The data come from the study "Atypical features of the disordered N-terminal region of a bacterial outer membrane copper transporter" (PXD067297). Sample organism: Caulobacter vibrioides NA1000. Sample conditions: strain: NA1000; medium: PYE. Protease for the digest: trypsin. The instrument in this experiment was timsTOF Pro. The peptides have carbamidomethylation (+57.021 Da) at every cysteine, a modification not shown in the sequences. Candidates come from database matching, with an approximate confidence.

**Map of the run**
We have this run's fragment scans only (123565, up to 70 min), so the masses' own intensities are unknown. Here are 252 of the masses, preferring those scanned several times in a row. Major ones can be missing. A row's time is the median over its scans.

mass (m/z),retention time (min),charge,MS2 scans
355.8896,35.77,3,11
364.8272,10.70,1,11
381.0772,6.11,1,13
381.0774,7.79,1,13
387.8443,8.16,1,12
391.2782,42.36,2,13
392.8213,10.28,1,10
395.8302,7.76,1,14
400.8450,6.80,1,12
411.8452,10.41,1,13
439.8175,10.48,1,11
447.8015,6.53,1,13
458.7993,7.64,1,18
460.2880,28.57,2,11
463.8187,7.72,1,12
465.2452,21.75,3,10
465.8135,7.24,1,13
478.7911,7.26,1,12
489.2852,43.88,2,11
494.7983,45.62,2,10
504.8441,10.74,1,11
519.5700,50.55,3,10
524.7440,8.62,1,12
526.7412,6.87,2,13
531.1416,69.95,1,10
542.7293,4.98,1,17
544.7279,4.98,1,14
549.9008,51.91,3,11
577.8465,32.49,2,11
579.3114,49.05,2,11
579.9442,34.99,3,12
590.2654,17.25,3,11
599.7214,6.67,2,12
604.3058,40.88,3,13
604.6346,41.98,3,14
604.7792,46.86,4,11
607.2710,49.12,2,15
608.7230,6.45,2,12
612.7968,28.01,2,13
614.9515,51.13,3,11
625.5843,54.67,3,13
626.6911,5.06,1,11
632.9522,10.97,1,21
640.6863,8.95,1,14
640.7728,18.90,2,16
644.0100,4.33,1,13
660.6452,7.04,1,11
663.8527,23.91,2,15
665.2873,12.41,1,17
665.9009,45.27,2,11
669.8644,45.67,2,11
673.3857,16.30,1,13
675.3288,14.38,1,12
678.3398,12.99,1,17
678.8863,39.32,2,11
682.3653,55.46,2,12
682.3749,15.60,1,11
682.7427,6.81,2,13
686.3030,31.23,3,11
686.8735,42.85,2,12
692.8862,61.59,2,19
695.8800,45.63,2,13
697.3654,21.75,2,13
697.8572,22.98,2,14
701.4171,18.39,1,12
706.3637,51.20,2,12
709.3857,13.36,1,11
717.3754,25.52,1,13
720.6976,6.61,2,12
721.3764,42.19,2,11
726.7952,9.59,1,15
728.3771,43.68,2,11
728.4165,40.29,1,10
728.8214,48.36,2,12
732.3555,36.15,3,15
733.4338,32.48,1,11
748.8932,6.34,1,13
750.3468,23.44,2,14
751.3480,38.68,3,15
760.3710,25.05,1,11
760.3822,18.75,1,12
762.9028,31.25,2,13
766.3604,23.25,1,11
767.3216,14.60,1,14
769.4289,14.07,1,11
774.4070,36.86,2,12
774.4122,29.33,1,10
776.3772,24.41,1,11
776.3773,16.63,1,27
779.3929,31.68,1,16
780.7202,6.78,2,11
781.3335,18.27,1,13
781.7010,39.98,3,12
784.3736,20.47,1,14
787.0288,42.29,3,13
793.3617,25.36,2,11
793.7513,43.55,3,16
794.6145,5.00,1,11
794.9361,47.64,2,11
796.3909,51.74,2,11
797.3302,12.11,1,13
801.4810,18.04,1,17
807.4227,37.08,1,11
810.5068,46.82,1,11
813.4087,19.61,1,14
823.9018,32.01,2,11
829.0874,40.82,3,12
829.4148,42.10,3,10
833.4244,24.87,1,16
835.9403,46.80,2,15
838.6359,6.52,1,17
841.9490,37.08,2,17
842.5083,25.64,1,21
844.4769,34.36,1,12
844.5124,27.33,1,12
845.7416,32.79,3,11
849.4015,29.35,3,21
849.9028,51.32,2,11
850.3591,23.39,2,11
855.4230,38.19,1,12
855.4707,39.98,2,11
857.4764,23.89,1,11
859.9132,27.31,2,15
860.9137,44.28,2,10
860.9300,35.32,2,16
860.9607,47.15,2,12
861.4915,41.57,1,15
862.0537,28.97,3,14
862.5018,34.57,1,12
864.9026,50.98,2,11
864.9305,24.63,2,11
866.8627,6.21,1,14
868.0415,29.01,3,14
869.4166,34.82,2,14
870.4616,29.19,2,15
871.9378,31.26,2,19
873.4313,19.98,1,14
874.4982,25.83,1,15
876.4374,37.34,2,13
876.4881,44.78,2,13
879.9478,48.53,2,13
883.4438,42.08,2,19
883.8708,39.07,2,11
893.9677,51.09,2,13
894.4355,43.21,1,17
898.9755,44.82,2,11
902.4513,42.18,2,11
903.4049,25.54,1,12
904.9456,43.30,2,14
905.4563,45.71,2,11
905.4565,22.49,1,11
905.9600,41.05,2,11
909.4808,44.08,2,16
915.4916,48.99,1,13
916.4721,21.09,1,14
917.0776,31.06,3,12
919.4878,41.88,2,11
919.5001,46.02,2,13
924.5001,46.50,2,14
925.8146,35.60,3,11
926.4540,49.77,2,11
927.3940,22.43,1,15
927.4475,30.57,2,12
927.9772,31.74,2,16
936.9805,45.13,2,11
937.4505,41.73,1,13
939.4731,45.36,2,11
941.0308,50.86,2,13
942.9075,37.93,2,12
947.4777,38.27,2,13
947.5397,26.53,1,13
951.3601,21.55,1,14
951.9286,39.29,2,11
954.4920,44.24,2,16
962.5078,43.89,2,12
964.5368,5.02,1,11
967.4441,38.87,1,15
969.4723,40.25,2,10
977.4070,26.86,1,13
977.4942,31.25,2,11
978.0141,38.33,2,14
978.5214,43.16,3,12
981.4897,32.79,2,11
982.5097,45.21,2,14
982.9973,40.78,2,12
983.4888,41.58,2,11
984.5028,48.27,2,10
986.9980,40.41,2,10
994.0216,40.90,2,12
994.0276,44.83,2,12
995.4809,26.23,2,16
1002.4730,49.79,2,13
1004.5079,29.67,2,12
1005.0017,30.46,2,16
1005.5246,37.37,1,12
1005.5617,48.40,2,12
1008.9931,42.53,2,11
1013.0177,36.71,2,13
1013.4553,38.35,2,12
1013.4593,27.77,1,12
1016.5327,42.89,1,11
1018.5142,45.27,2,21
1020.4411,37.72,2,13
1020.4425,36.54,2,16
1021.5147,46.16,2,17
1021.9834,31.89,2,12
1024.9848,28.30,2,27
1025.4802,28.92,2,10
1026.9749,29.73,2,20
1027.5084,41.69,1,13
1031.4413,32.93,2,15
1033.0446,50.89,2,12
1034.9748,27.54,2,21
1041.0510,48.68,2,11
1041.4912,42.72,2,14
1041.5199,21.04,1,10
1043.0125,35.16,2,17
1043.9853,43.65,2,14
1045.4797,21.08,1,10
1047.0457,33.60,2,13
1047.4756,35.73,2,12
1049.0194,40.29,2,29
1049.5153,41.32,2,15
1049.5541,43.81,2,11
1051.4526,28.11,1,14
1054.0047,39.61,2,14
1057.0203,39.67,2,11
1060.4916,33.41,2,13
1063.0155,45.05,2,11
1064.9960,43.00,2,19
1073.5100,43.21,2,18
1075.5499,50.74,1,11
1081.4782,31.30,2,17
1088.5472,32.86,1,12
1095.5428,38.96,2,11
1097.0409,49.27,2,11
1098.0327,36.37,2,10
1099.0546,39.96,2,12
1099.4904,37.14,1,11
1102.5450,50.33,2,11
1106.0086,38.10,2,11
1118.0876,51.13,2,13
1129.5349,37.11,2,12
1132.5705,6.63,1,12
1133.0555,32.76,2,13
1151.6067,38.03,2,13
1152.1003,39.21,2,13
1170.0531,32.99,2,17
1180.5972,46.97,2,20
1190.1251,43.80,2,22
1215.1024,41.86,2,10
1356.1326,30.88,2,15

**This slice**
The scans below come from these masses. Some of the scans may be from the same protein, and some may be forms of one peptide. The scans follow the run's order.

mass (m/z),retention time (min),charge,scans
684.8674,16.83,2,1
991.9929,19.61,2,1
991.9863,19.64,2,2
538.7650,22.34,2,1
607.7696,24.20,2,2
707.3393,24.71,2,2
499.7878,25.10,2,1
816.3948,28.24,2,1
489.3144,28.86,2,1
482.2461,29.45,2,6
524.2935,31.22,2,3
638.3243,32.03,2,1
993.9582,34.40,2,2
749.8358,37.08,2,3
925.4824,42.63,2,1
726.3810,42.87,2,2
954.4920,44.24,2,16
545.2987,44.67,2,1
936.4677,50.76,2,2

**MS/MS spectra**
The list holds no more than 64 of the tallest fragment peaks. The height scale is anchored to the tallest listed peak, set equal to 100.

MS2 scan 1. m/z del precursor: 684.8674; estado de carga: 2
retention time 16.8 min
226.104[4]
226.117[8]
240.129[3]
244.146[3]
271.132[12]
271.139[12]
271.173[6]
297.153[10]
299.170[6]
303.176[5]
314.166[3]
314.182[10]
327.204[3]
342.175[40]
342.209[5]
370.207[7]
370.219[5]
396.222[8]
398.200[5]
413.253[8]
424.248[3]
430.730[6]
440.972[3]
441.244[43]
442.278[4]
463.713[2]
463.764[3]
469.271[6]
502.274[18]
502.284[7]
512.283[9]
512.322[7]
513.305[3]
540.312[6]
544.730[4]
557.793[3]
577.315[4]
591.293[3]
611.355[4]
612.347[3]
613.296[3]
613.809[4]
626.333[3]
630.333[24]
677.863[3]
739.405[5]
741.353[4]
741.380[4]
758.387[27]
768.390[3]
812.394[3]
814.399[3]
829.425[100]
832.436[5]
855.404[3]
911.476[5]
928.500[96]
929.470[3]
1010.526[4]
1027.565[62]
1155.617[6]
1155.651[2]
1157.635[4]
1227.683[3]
Likeliest peptide: AAAGAVVAQQQAQR, probability 0.99
From: Nickel/cobalt transporter regulator (CCNA_02205, A0A0H3C9T6)
Annotated peaks:
* 271.139 = b4
* 299.170 = int(VAQ)
* 303.176 = y2
* 314.182 = a5
* 327.204 = int(GAVV)
* 342.175 = b5
* 441.244 = b6
* 502.274 = y4
* 540.312 = b7
* 611.355 = b8
* 613.296 = y5-NH3
* 630.333 = y5
* 739.405 = b9
* 741.353 = y6-NH3
* 758.387 = y6
* 812.394 = y7-NH3
* 829.425 = y7
* 911.476 = y8-NH3
* 928.500 = y8
* 1010.526 = y9-NH3
* 1027.565 = y9
* 1155.617 = y11

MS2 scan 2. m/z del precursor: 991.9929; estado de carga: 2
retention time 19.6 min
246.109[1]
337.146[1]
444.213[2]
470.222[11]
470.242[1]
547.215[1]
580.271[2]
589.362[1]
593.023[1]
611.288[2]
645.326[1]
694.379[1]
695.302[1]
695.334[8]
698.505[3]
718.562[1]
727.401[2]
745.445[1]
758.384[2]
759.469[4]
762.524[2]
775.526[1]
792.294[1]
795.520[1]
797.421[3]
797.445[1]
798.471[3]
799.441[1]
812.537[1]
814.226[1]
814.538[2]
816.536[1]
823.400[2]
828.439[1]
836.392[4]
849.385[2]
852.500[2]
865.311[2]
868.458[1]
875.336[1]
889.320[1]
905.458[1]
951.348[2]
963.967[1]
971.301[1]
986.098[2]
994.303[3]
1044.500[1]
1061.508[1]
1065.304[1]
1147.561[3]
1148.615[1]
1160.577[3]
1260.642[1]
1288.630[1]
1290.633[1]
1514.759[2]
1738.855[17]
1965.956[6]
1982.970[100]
Likeliest peptide: GGDRPQPQPQVQPQPQPE, probability 0.90
From: Nickel/cobalt transporter regulator (CCNA_02205, A0A0H3C9T6)
Annotated peaks:
* 470.222 = y4
* 580.271 = y5-H2O
* 611.288 = b6
* 695.334 = y6
* 836.392 = b8
* 1061.508 = b10
* 1147.561 = y10
* 1160.577 = b11
* 1260.642 = a12
* 1288.630 = b12
* 1738.855 = b16
* 1982.970 = p

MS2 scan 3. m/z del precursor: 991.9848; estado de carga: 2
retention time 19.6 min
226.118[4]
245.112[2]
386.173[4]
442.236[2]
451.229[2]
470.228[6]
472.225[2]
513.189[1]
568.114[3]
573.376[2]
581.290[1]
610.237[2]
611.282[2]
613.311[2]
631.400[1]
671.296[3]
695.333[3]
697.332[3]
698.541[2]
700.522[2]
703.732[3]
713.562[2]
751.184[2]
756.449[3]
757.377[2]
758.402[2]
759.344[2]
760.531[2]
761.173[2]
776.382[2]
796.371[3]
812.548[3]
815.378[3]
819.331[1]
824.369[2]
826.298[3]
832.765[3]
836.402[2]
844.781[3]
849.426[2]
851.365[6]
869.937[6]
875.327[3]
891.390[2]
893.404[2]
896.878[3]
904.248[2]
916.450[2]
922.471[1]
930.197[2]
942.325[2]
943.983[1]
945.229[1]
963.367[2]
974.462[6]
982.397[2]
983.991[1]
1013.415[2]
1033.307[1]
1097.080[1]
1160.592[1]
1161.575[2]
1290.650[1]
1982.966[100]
The same precursor as scan 2 and at about the same time. Recurring here: that scan's b6, b8, b11, y4 and y6.
Likeliest peptide: GGDRPQPQPQVQPQPQPE, probability 0.85 / none of these, probability 0.15
From: Nickel/cobalt transporter regulator (CCNA_02205, A0A0H3C9T6)
Annotated peaks:
* 245.112 = y2
* 386.173 = b4
* 470.228 = y4
* 611.282 = b6
* 695.333 = y6
* 757.377 = b14^2+
* 836.402 = b8
* 869.937 = b16^2+
* 922.471 = y8
* 1160.592 = b11
* 1982.966 = p

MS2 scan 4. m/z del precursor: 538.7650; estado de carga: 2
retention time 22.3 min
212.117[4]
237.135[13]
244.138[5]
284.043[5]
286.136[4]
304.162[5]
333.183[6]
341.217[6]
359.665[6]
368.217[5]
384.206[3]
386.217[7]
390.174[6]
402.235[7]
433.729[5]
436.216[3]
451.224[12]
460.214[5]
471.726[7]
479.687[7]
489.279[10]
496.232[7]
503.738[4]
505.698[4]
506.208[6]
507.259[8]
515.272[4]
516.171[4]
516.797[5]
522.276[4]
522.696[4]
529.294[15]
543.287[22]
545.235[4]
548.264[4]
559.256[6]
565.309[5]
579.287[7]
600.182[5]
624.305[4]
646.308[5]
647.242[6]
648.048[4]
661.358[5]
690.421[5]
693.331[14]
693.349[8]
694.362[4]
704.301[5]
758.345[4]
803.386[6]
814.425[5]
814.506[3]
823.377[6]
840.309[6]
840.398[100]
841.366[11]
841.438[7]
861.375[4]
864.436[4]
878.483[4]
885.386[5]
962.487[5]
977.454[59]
Likeliest peptide: VHFNQFER, probability 0.99
From: Dehydrogenase with MaoC-like domain/dehydrogenase with MaoC-like domain (CCNA_03771, A0A0H3CE00)
Annotated peaks:
* 237.135 = b2
* 304.162 = y2
* 384.206 = b3
* 390.174 = int(FNQ)
* 451.224 = y3
* 579.287 = y4
* 693.331 = y5
* 823.377 = y6-NH3
* 840.398 = y6
* 885.386 = b7-NH3
* 977.454 = y7

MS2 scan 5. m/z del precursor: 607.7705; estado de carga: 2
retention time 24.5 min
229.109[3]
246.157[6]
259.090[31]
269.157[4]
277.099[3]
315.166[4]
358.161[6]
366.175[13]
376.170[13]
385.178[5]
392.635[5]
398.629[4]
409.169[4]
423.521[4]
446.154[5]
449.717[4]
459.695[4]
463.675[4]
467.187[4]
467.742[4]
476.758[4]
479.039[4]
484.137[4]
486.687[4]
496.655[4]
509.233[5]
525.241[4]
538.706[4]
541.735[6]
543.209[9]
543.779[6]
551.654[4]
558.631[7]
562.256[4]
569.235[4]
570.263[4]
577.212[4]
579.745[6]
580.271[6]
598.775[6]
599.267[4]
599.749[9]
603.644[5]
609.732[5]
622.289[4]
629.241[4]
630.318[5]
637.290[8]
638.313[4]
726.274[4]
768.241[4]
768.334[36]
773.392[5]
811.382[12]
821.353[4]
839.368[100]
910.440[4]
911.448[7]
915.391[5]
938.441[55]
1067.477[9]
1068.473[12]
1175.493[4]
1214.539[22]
Likeliest peptide: IDHVDGMAVEE, probability 0.99
From: Dehydrogenase with MaoC-like domain/dehydrogenase with MaoC-like domain (CCNA_03771, A0A0H3CE00)
Annotated peaks:
* 259.090 = y2-H2O
* 277.099 = y2
* 358.161 = y3-H2O
* 366.175 = b3
* 376.170 = y3
* 467.187 = int(DHVD)
* 525.241 = b10-H2O^2+
* 562.256 = b5-H2O
* 580.271 = b5
* 637.290 = b6
* 768.334 = b7
* 821.353 = b8-H2O
* 839.368 = b8
* 910.440 = a9
* 938.441 = b9
* 1067.477 = b10
* 1068.473 = b10 iso1
* 1214.539 = p

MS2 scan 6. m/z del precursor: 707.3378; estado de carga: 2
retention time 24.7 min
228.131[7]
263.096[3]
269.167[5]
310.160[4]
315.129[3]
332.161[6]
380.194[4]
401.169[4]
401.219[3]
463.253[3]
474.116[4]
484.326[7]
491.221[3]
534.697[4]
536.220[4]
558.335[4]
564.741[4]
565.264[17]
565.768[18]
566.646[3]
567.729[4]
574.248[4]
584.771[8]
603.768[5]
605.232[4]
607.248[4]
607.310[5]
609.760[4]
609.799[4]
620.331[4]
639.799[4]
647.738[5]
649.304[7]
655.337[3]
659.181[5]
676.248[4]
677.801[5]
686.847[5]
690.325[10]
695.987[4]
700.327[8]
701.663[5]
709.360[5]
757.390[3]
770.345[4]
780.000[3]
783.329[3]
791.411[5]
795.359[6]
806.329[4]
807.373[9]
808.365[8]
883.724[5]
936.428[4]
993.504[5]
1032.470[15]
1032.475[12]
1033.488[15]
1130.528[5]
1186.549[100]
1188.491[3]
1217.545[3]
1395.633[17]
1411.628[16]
Likeliest peptide: VQGPPGATVADMDR, probability 0.99
From: Cation/multidrug efflux pump AcrB (acrB, A0A0H3CCS3)
Annotated peaks:
* 228.131 = b2
* 380.194 = int(QGPP)
* 536.220 = y4
* 565.264 = y11^2+
* 565.768 = y11^2+ iso1
* 584.771 = y12-H2O^2+
* 607.248 = y5
* 607.310 = b7
* 649.304 = y13-NH3^2+
* 807.373 = y7
* 993.504 = b11
* 1032.475 = y10
* 1186.549 = y12

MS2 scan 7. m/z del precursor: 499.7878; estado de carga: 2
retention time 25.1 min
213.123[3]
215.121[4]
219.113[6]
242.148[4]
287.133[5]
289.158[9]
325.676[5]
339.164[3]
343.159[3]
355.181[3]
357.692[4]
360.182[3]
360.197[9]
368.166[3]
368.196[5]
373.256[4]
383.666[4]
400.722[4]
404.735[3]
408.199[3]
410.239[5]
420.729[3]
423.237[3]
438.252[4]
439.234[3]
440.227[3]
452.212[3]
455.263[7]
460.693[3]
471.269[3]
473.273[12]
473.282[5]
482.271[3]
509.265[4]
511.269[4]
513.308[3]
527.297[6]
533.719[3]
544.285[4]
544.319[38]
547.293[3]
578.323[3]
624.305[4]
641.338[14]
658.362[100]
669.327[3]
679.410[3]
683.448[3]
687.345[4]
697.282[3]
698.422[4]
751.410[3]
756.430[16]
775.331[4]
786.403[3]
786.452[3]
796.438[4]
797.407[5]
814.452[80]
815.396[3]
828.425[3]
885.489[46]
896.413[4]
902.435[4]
Likeliest peptide: LAGVNALANR, probability 0.99
From: Creatinine amidohydrolase family protein (CCNA_03693, A0A0H3CFN8)
Annotated peaks:
* 242.148 = b3
* 289.158 = y2
* 360.197 = y3
* 455.263 = b5
* 473.282 = y4
* 509.265 = b6-NH3
* 527.297 = y5-NH3
* 544.319 = y5
* 641.338 = y6-NH3
* 658.362 = y6
* 814.452 = y8
* 885.489 = y9

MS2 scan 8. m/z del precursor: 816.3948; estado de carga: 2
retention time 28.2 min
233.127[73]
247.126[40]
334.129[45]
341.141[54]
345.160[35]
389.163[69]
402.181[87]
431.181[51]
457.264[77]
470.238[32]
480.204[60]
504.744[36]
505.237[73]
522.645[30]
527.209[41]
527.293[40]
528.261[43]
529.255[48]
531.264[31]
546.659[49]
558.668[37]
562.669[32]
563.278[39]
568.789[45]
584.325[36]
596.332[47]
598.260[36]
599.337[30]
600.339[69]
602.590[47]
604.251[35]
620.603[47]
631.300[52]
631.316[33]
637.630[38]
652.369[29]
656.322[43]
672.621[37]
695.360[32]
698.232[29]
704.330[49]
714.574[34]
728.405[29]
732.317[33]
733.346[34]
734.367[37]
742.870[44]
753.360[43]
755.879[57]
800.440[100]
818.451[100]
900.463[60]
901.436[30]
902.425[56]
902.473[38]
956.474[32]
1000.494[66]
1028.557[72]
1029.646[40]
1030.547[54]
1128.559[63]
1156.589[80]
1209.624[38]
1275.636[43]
Likeliest peptide: MMAAAGAGATADRPLVE, probability 0.99
From: DUF2332 domain-containing protein (CCNA_03246, A0A0H3CCU0)
Annotated peaks:
* 247.126 = y2
* 334.129 = b3
* 345.160 = int(MAAA)
* 457.264 = y4
* 596.332 = y5-NH3
* 604.251 = b7
* 728.405 = y6
* 732.317 = b9
* 734.367 = b16-NH3^2+
* 742.870 = b16^2+
* 900.463 = y8
* 1028.557 = y10
* 1156.589 = y12
* 1209.624 = y13-H2O

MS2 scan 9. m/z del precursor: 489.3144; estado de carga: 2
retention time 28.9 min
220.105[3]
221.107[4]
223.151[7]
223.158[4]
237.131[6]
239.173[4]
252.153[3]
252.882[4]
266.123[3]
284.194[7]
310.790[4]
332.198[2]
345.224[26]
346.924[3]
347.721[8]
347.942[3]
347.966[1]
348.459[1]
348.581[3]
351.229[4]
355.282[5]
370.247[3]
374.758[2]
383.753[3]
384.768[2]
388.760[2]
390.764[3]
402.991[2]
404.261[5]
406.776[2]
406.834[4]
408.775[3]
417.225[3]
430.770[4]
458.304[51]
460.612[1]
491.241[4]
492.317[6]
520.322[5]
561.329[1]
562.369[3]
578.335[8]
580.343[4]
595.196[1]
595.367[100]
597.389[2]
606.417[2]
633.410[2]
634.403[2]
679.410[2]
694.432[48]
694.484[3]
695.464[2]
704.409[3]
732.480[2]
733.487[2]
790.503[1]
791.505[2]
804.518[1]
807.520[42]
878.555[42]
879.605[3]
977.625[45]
Likeliest peptide: VALVHLVAR, probability 0.99
From: Leucyl/phenylalanyl-tRNA--protein transferase (aat, B8GWN5)
Annotated peaks:
* 284.194 = b3
* 345.224 = y3
* 347.721 = y6^2+
* 404.261 = y7^2+
* 458.304 = y4
* 520.322 = b5
* 578.335 = y5-NH3
* 595.367 = y5
* 633.410 = b6
* 694.432 = y6
* 732.480 = b7
* 790.503 = y7-NH3
* 807.520 = y7
* 878.555 = y8
* 977.625 = p

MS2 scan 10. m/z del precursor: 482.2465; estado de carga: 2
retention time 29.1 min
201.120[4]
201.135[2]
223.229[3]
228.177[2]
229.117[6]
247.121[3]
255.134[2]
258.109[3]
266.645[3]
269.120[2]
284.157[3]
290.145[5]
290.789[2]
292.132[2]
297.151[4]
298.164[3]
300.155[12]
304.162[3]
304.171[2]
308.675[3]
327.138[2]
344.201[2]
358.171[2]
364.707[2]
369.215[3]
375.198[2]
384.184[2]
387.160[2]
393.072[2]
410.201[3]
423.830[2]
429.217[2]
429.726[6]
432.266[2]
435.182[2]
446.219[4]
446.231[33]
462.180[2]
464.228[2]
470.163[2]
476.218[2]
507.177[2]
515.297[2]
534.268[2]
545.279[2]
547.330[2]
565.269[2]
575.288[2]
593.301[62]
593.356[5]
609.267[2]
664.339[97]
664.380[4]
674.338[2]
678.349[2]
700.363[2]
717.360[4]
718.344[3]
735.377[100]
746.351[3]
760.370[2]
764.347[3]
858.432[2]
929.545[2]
Likeliest peptide: DLAAFAAER, probability 0.99
From: Creatinine amidohydrolase family protein (CCNA_03693, A0A0H3CFN8)
Annotated peaks:
* 201.120 = a2
* 229.117 = b2
* 297.151 = y5^2+
* 300.155 = b3
* 304.162 = y2
* 358.171 = y3-NH3
* 375.198 = y3
* 446.231 = y4
* 575.288 = y5-H2O
* 593.301 = y5
* 664.339 = y6
* 717.360 = y7-H2O
* 718.344 = y7-NH3
* 735.377 = y7

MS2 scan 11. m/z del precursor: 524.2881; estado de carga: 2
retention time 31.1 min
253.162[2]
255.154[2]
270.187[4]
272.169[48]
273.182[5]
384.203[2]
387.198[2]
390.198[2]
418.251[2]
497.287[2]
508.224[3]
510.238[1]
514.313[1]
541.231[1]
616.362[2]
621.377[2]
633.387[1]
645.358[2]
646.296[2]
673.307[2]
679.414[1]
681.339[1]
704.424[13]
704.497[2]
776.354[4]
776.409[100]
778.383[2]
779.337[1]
Likeliest peptide: LRPFFDPR, probability 0.99
From: DUF4440 domain-containing protein (CCNA_01138, A0A0H3C5P9)
Annotated peaks:
* 253.162 = b2-NH3
* 270.187 = b2
* 272.169 = y2
* 387.198 = y3
* 497.287 = b4-NH3
* 514.313 = b4
* 681.339 = y5
* 776.409 = b6
* 778.383 = y6

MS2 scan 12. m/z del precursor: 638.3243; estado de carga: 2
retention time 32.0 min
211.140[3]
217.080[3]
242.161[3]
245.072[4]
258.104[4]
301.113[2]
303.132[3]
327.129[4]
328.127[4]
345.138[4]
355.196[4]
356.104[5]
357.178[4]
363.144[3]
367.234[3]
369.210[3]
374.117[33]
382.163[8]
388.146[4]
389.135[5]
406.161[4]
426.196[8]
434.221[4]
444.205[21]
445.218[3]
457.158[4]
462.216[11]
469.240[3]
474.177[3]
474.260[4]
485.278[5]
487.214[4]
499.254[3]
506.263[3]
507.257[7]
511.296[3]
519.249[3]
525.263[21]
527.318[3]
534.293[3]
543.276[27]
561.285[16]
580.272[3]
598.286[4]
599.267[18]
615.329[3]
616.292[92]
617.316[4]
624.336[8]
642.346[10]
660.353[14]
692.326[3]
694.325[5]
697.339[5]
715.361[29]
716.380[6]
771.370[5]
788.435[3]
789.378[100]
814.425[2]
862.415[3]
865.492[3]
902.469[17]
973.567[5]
Likeliest peptide: SSTSVVVPIGSNE, probability 0.99
From: Creatinine amidohydrolase family protein (CCNA_03693, A0A0H3CFN8)
Annotated peaks:
* 245.072 = y2-NH3
* 258.104 = b3-H2O
* 345.138 = b4-H2O
* 355.196 = int(PIGS)
* 363.144 = b4
* 367.234 = int(VPIG)
* 388.146 = y4-H2O
* 389.135 = y4-NH3
* 406.161 = y4
* 434.221 = a5
* 444.205 = b5-H2O
* 462.216 = b5
* 469.240 = int(PIGSN)
* 519.249 = y5
* 543.276 = b6-H2O
* 561.285 = b6
* 598.286 = y6-H2O
* 599.267 = y6-NH3
* 616.292 = y6
* 642.346 = b7-H2O
* 660.353 = b7
* 697.339 = y7-H2O
* 715.361 = y7
* 814.425 = y8

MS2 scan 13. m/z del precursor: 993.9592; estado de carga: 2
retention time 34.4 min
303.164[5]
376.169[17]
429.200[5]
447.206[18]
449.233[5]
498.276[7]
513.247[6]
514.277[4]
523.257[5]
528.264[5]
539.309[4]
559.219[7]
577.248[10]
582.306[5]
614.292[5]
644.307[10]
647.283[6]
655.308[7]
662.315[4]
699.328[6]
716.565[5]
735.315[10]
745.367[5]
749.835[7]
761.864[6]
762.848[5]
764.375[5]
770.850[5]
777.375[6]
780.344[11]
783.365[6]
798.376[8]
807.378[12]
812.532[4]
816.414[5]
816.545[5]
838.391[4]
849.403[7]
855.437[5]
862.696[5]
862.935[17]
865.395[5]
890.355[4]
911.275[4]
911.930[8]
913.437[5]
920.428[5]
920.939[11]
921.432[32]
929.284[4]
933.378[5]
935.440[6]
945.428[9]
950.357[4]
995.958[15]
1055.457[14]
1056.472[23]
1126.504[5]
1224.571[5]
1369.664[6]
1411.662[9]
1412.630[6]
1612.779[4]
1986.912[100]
Likeliest peptide: VDTLTDTQDHLTAEALDE, probability 0.90
From: Type I restriction-modification system specificity subunit (CCNA_00657, A0A0H3C7H7)
Annotated peaks:
* 376.169 = y3
* 429.200 = y4-H2O
* 447.206 = y4
* 647.283 = y6
* 770.850 = b14^2+
* 920.428 = b17^2+
* 1126.504 = b10
* 1411.662 = b13
* 1986.912 = p

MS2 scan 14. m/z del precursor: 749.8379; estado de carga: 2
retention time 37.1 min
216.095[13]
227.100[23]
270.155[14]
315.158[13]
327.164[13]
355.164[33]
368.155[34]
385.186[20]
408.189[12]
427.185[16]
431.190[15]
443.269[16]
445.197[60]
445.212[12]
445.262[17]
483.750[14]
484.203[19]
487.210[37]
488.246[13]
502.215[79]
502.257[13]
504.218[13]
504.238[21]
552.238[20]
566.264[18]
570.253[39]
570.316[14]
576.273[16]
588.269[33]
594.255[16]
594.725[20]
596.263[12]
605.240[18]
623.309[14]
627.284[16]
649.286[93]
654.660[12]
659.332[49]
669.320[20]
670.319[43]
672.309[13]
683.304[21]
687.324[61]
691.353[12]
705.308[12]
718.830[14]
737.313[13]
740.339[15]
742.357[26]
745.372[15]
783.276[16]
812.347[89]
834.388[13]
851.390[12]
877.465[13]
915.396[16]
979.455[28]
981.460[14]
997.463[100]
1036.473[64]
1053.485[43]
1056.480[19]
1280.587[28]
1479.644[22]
Likeliest peptide: SAGVGDTVYFGPEAE, probability 0.99
From: Glutamine synthetase (glnA, A0A0H3C9D7)
Annotated peaks:
* 216.095 = b3
* 355.164 = int(GPEA)
* 427.185 = y4-H2O
* 431.190 = int(FGPE)
* 445.197 = y4
* 484.203 = y5-H2O
* 487.210 = b6
* 502.215 = y5
* 570.253 = b7-H2O
* 588.269 = b7
* 649.286 = y6
* 659.332 = a8
* 669.320 = b8-H2O
* 687.324 = b8
* 812.347 = y7
* 979.455 = b10-H2O
* 997.463 = b10
* 1036.473 = b11-H2O
* 1280.587 = b13

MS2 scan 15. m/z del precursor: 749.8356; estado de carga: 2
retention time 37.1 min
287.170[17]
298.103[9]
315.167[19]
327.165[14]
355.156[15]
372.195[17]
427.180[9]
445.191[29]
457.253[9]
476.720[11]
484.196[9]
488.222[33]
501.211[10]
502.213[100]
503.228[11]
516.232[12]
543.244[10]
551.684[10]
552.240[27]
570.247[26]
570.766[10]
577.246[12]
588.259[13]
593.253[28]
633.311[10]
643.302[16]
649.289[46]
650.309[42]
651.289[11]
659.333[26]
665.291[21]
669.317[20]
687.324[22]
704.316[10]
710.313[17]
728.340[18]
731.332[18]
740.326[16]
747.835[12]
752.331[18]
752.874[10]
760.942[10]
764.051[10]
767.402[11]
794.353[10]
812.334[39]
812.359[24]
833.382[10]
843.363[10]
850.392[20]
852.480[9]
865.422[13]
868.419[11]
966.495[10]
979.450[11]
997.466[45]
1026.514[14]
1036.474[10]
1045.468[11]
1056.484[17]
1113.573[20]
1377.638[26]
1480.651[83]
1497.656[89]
Same precursor as scan 14 and at about the same time. The peaks in common include scan 14's b7, b8, b10, y4, y5, y6 and y7.
Likeliest peptide: SAGVGDTVYFGPEAE, probability 0.99
From: Glutamine synthetase (glnA, A0A0H3C9D7)
Annotated peaks:
* 287.170 = a4
* 315.167 = b4
* 372.195 = b5
* 427.180 = y4-H2O
* 445.191 = y4
* 484.196 = y5-H2O
* 502.213 = y5
* 570.247 = b7-H2O
* 588.259 = b7
* 649.289 = y6
* 659.333 = a8
* 669.317 = b8-H2O
* 687.324 = b8
* 812.334 = y7
* 850.392 = b9
* 979.450 = b10-H2O
* 997.466 = b10
* 1036.474 = b11-H2O

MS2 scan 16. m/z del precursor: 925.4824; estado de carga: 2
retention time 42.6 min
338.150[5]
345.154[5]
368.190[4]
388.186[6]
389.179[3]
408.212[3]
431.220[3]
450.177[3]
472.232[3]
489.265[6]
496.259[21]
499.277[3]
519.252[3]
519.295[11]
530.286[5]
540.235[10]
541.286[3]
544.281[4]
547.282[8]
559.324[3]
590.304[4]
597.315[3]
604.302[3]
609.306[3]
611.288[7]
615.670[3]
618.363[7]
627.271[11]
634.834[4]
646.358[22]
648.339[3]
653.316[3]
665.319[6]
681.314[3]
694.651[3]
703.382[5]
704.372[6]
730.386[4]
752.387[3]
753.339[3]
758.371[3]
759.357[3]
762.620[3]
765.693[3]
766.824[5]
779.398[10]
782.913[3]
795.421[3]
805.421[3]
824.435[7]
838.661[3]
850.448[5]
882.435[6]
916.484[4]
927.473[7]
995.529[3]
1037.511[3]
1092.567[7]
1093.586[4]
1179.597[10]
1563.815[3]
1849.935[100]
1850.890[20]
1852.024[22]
Likeliest peptide: SAQGVDLSPLSALDPSHR, probability 0.90
From: DUF2332 domain-containing protein (CCNA_03246, A0A0H3CCU0)
Annotated peaks:
* 489.265 = y9-H2O^2+
* 496.259 = y4
* 540.235 = b6-H2O
* 590.304 = y11^2+
* 611.288 = y5
* 653.316 = b7-H2O
* 704.372 = y13^2+
* 758.371 = b8
* 795.421 = y7
* 882.435 = y8
* 916.484 = p-H2O^2+
* 995.529 = y9
* 1037.511 = b11-H2O
* 1092.567 = y10
* 1179.597 = y11
* 1563.815 = y15
* 1849.935 = p

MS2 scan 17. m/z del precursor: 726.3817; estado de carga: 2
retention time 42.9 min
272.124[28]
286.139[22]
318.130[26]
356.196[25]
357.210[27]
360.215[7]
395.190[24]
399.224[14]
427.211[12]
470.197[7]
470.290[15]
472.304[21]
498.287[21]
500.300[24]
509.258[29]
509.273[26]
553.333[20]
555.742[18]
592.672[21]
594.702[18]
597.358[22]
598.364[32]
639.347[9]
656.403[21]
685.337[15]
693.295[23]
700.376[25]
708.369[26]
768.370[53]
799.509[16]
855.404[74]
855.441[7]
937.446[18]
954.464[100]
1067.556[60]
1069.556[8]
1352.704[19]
Likeliest peptide: VGDLLVSCVGTFGK, probability 0.99
From: Type I restriction-modification system specificity subunit (CCNA_00657, A0A0H3C7H7)
Annotated peaks:
* 272.124 = b3
* 286.139 = int(GDL)
* 399.224 = int(GDLL)
* 498.287 = b5
* 509.273 = y5
* 597.358 = b6
* 768.370 = y7
* 855.404 = y8
* 937.446 = y9-NH3
* 954.464 = y9
* 1067.556 = y10
* 1352.704 = y13

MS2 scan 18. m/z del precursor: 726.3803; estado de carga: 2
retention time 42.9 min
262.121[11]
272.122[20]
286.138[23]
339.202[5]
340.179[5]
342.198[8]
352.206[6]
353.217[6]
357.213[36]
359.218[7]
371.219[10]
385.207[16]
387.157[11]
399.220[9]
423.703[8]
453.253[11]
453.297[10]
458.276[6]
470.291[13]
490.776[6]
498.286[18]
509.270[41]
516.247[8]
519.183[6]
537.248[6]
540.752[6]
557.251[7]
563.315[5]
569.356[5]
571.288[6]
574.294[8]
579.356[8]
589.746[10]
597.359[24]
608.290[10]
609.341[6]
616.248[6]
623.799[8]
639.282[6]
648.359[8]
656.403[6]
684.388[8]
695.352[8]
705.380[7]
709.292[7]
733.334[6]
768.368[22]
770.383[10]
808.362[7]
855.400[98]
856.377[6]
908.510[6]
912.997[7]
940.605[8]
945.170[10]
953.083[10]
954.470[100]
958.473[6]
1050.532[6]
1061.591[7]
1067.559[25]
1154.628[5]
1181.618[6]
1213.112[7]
The same precursor as scan 17 and at about the same time. Shared peaks include that scan's b3, b5, b6, y5, y7, y8, y9 and y10.
Likeliest peptide: VGDLLVSCVGTFGK, probability 0.90
From: Type I restriction-modification system specificity subunit (CCNA_00657, A0A0H3C7H7)
Annotated peaks:
* 272.122 = b3
* 286.138 = int(GDL)
* 357.213 = a4
* 385.207 = b4
* 399.220 = int(GDLL)
* 498.286 = b5
* 509.270 = y5
* 597.359 = b6
* 684.388 = b7
* 768.368 = y7
* 855.400 = y8
* 954.470 = y9
* 1050.532 = y10-NH3
* 1067.559 = y10

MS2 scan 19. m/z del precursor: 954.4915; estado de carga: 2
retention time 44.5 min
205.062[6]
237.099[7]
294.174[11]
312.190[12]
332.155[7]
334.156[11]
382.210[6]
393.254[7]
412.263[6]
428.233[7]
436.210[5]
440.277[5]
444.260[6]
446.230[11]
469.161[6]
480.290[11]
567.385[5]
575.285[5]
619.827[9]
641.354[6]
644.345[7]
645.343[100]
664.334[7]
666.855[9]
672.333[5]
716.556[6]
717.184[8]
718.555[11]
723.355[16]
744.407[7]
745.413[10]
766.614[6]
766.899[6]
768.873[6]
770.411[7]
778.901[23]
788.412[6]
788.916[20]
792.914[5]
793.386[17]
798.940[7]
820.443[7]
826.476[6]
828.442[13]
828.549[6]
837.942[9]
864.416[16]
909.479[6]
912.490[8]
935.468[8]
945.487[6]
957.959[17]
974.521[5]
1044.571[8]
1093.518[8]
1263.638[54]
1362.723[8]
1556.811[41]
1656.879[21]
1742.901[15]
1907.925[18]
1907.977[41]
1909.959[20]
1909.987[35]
Likeliest peptide: unassigned

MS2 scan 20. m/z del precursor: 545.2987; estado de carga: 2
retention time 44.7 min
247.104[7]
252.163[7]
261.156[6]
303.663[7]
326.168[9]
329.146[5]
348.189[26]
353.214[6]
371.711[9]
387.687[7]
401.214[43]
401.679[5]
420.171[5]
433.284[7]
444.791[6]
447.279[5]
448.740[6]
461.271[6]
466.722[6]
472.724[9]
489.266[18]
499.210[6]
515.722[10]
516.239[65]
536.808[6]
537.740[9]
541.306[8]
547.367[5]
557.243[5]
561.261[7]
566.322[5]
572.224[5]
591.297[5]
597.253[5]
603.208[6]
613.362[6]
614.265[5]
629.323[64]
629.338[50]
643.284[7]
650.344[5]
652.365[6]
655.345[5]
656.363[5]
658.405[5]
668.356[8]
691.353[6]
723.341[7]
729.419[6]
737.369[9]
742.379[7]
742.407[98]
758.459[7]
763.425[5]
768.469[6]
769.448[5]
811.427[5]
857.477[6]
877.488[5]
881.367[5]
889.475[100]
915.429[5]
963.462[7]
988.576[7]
Likeliest peptide: SLFLIDPER, probability 0.99
From: Leucyl/phenylalanyl-tRNA--protein transferase (aat, B8GWN5)
Annotated peaks:
* 326.168 = int(IDP)
* 348.189 = b3
* 371.711 = y6^2+
* 401.214 = y3
* 461.271 = b4
* 489.266 = int(FLID)
* 499.210 = y4-NH3
* 516.239 = y4
* 629.323 = y5
* 742.407 = y6
* 889.475 = y7

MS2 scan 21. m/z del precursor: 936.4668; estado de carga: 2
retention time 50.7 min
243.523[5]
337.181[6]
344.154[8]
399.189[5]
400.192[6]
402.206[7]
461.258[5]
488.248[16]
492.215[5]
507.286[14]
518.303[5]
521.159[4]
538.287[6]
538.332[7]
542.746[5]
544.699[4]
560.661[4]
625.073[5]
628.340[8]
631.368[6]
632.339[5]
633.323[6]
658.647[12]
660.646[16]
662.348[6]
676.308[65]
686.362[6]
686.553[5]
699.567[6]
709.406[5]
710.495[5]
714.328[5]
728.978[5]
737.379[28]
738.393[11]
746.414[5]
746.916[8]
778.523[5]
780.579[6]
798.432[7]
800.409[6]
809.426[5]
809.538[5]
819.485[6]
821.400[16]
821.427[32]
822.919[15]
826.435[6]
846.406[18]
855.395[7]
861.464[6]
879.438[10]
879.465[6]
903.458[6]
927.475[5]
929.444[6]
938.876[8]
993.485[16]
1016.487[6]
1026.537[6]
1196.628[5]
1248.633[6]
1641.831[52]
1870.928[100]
Likeliest peptide: TEPAPAGLAAFGIPSMADR, probability 0.90
From: Cytochrome bd-type quinol oxidase, subunit 1 cydA (cydA, A0A0H3C6B6)
Annotated peaks:
* 344.154 = y3-NH3
* 399.189 = b4
* 488.248 = y9-H2O^2+
* 492.215 = y4
* 676.308 = y6
* 737.379 = b8
* 821.427 = y17^2+
* 846.406 = y8
* 861.464 = b10-H2O
* 879.465 = b10
* 927.475 = p-H2O^2+
* 993.485 = y9
* 1026.537 = b11
* 1196.628 = b13
* 1248.633 = y12
* 1641.831 = y17

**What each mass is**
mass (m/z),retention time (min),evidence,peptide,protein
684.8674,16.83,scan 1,AAAGAVVAQQQAQR,Nickel/cobalt transporter regulator (A0A0H3C9T6)
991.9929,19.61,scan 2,GGDRPQPQPQVQPQPQPE,Nickel/cobalt transporter regulator (A0A0H3C9T6)
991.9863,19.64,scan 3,GGDRPQPQPQVQPQPQPE,Nickel/cobalt transporter regulator (A0A0H3C9T6)
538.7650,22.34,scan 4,VHFNQFER,Dehydrogenase with MaoC-like domain/dehydrogenase with MaoC-like domain (A0A0H3CE00)
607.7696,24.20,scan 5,IDHVDGMAVEE,Dehydrogenase with MaoC-like domain/dehydrogenase with MaoC-like domain (A0A0H3CE00)
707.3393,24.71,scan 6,VQGPPGATVADMDR,acrB
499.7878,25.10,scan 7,LAGVNALANR,Creatinine amidohydrolase family protein (A0A0H3CFN8)
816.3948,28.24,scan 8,MMAAAGAGATADRPLVE,DUF2332 domain-containing protein (A0A0H3CCU0)
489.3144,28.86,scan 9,VALVHLVAR,aat
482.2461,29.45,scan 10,DLAAFAAER,Creatinine amidohydrolase family protein (A0A0H3CFN8)
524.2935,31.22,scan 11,LRPFFDPR,DUF4440 domain-containing protein (A0A0H3C5P9)
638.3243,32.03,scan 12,SSTSVVVPIGSNE,Creatinine amidohydrolase family protein (A0A0H3CFN8)
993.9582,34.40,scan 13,VDTLTDTQDHLTAEALDE,Type I restriction-modification system specificity subunit (A0A0H3C7H7)
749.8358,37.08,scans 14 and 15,SAGVGDTVYFGPEAE,glnA
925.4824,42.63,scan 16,SAQGVDLSPLSALDPSHR,DUF2332 domain-containing protein (A0A0H3CCU0)
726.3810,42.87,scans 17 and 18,VGDLLVSCVGTFGK,Type I restriction-modification system specificity subunit (A0A0H3C7H7)
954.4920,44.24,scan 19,unassigned,-
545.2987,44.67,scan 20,SLFLIDPER,aat
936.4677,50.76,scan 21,TEPAPAGLAAFGIPSMADR,cydA

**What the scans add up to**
- Scans 1, 2 and 3: 2 peptides of Nickel/cobalt transporter regulator (CCNA_02205, A0A0H3C9T6). These scans cover residues 22-35 and 78-95 of its 318 residues.
- Scans 4 and 5: 2 peptides of Dehydrogenase with MaoC-like domain/dehydrogenase with MaoC-like domain (CCNA_03771, A0A0H3CE00). These scans cover residues 204-214 and 230-237 of its 348 residues.
- Scans 7, 10 and 12: 3 peptides of Creatinine amidohydrolase family protein (CCNA_03693, A0A0H3CFN8). These scans cover residues 17-29, 149-158 and 240-248 of its 251 residues.
- Scans 8 and 16: 2 peptides of DUF2332 domain-containing protein (CCNA_03246, A0A0H3CCU0). These scans cover residues 197-214 and 291-307 of its 354 residues.
- Scans 9 and 20: 2 peptides of Leucyl/phenylalanyl-tRNA--protein transferase (aat, B8GWN5). These scans cover residues 29-37 and 144-152 of its 217 residues.
- Scans 13, 17 and 18: 2 peptides of Type I restriction-modification system specificity subunit (CCNA_00657, A0A0H3C7H7). These scans cover residues 63-80 and 307-320 of its 450 residues.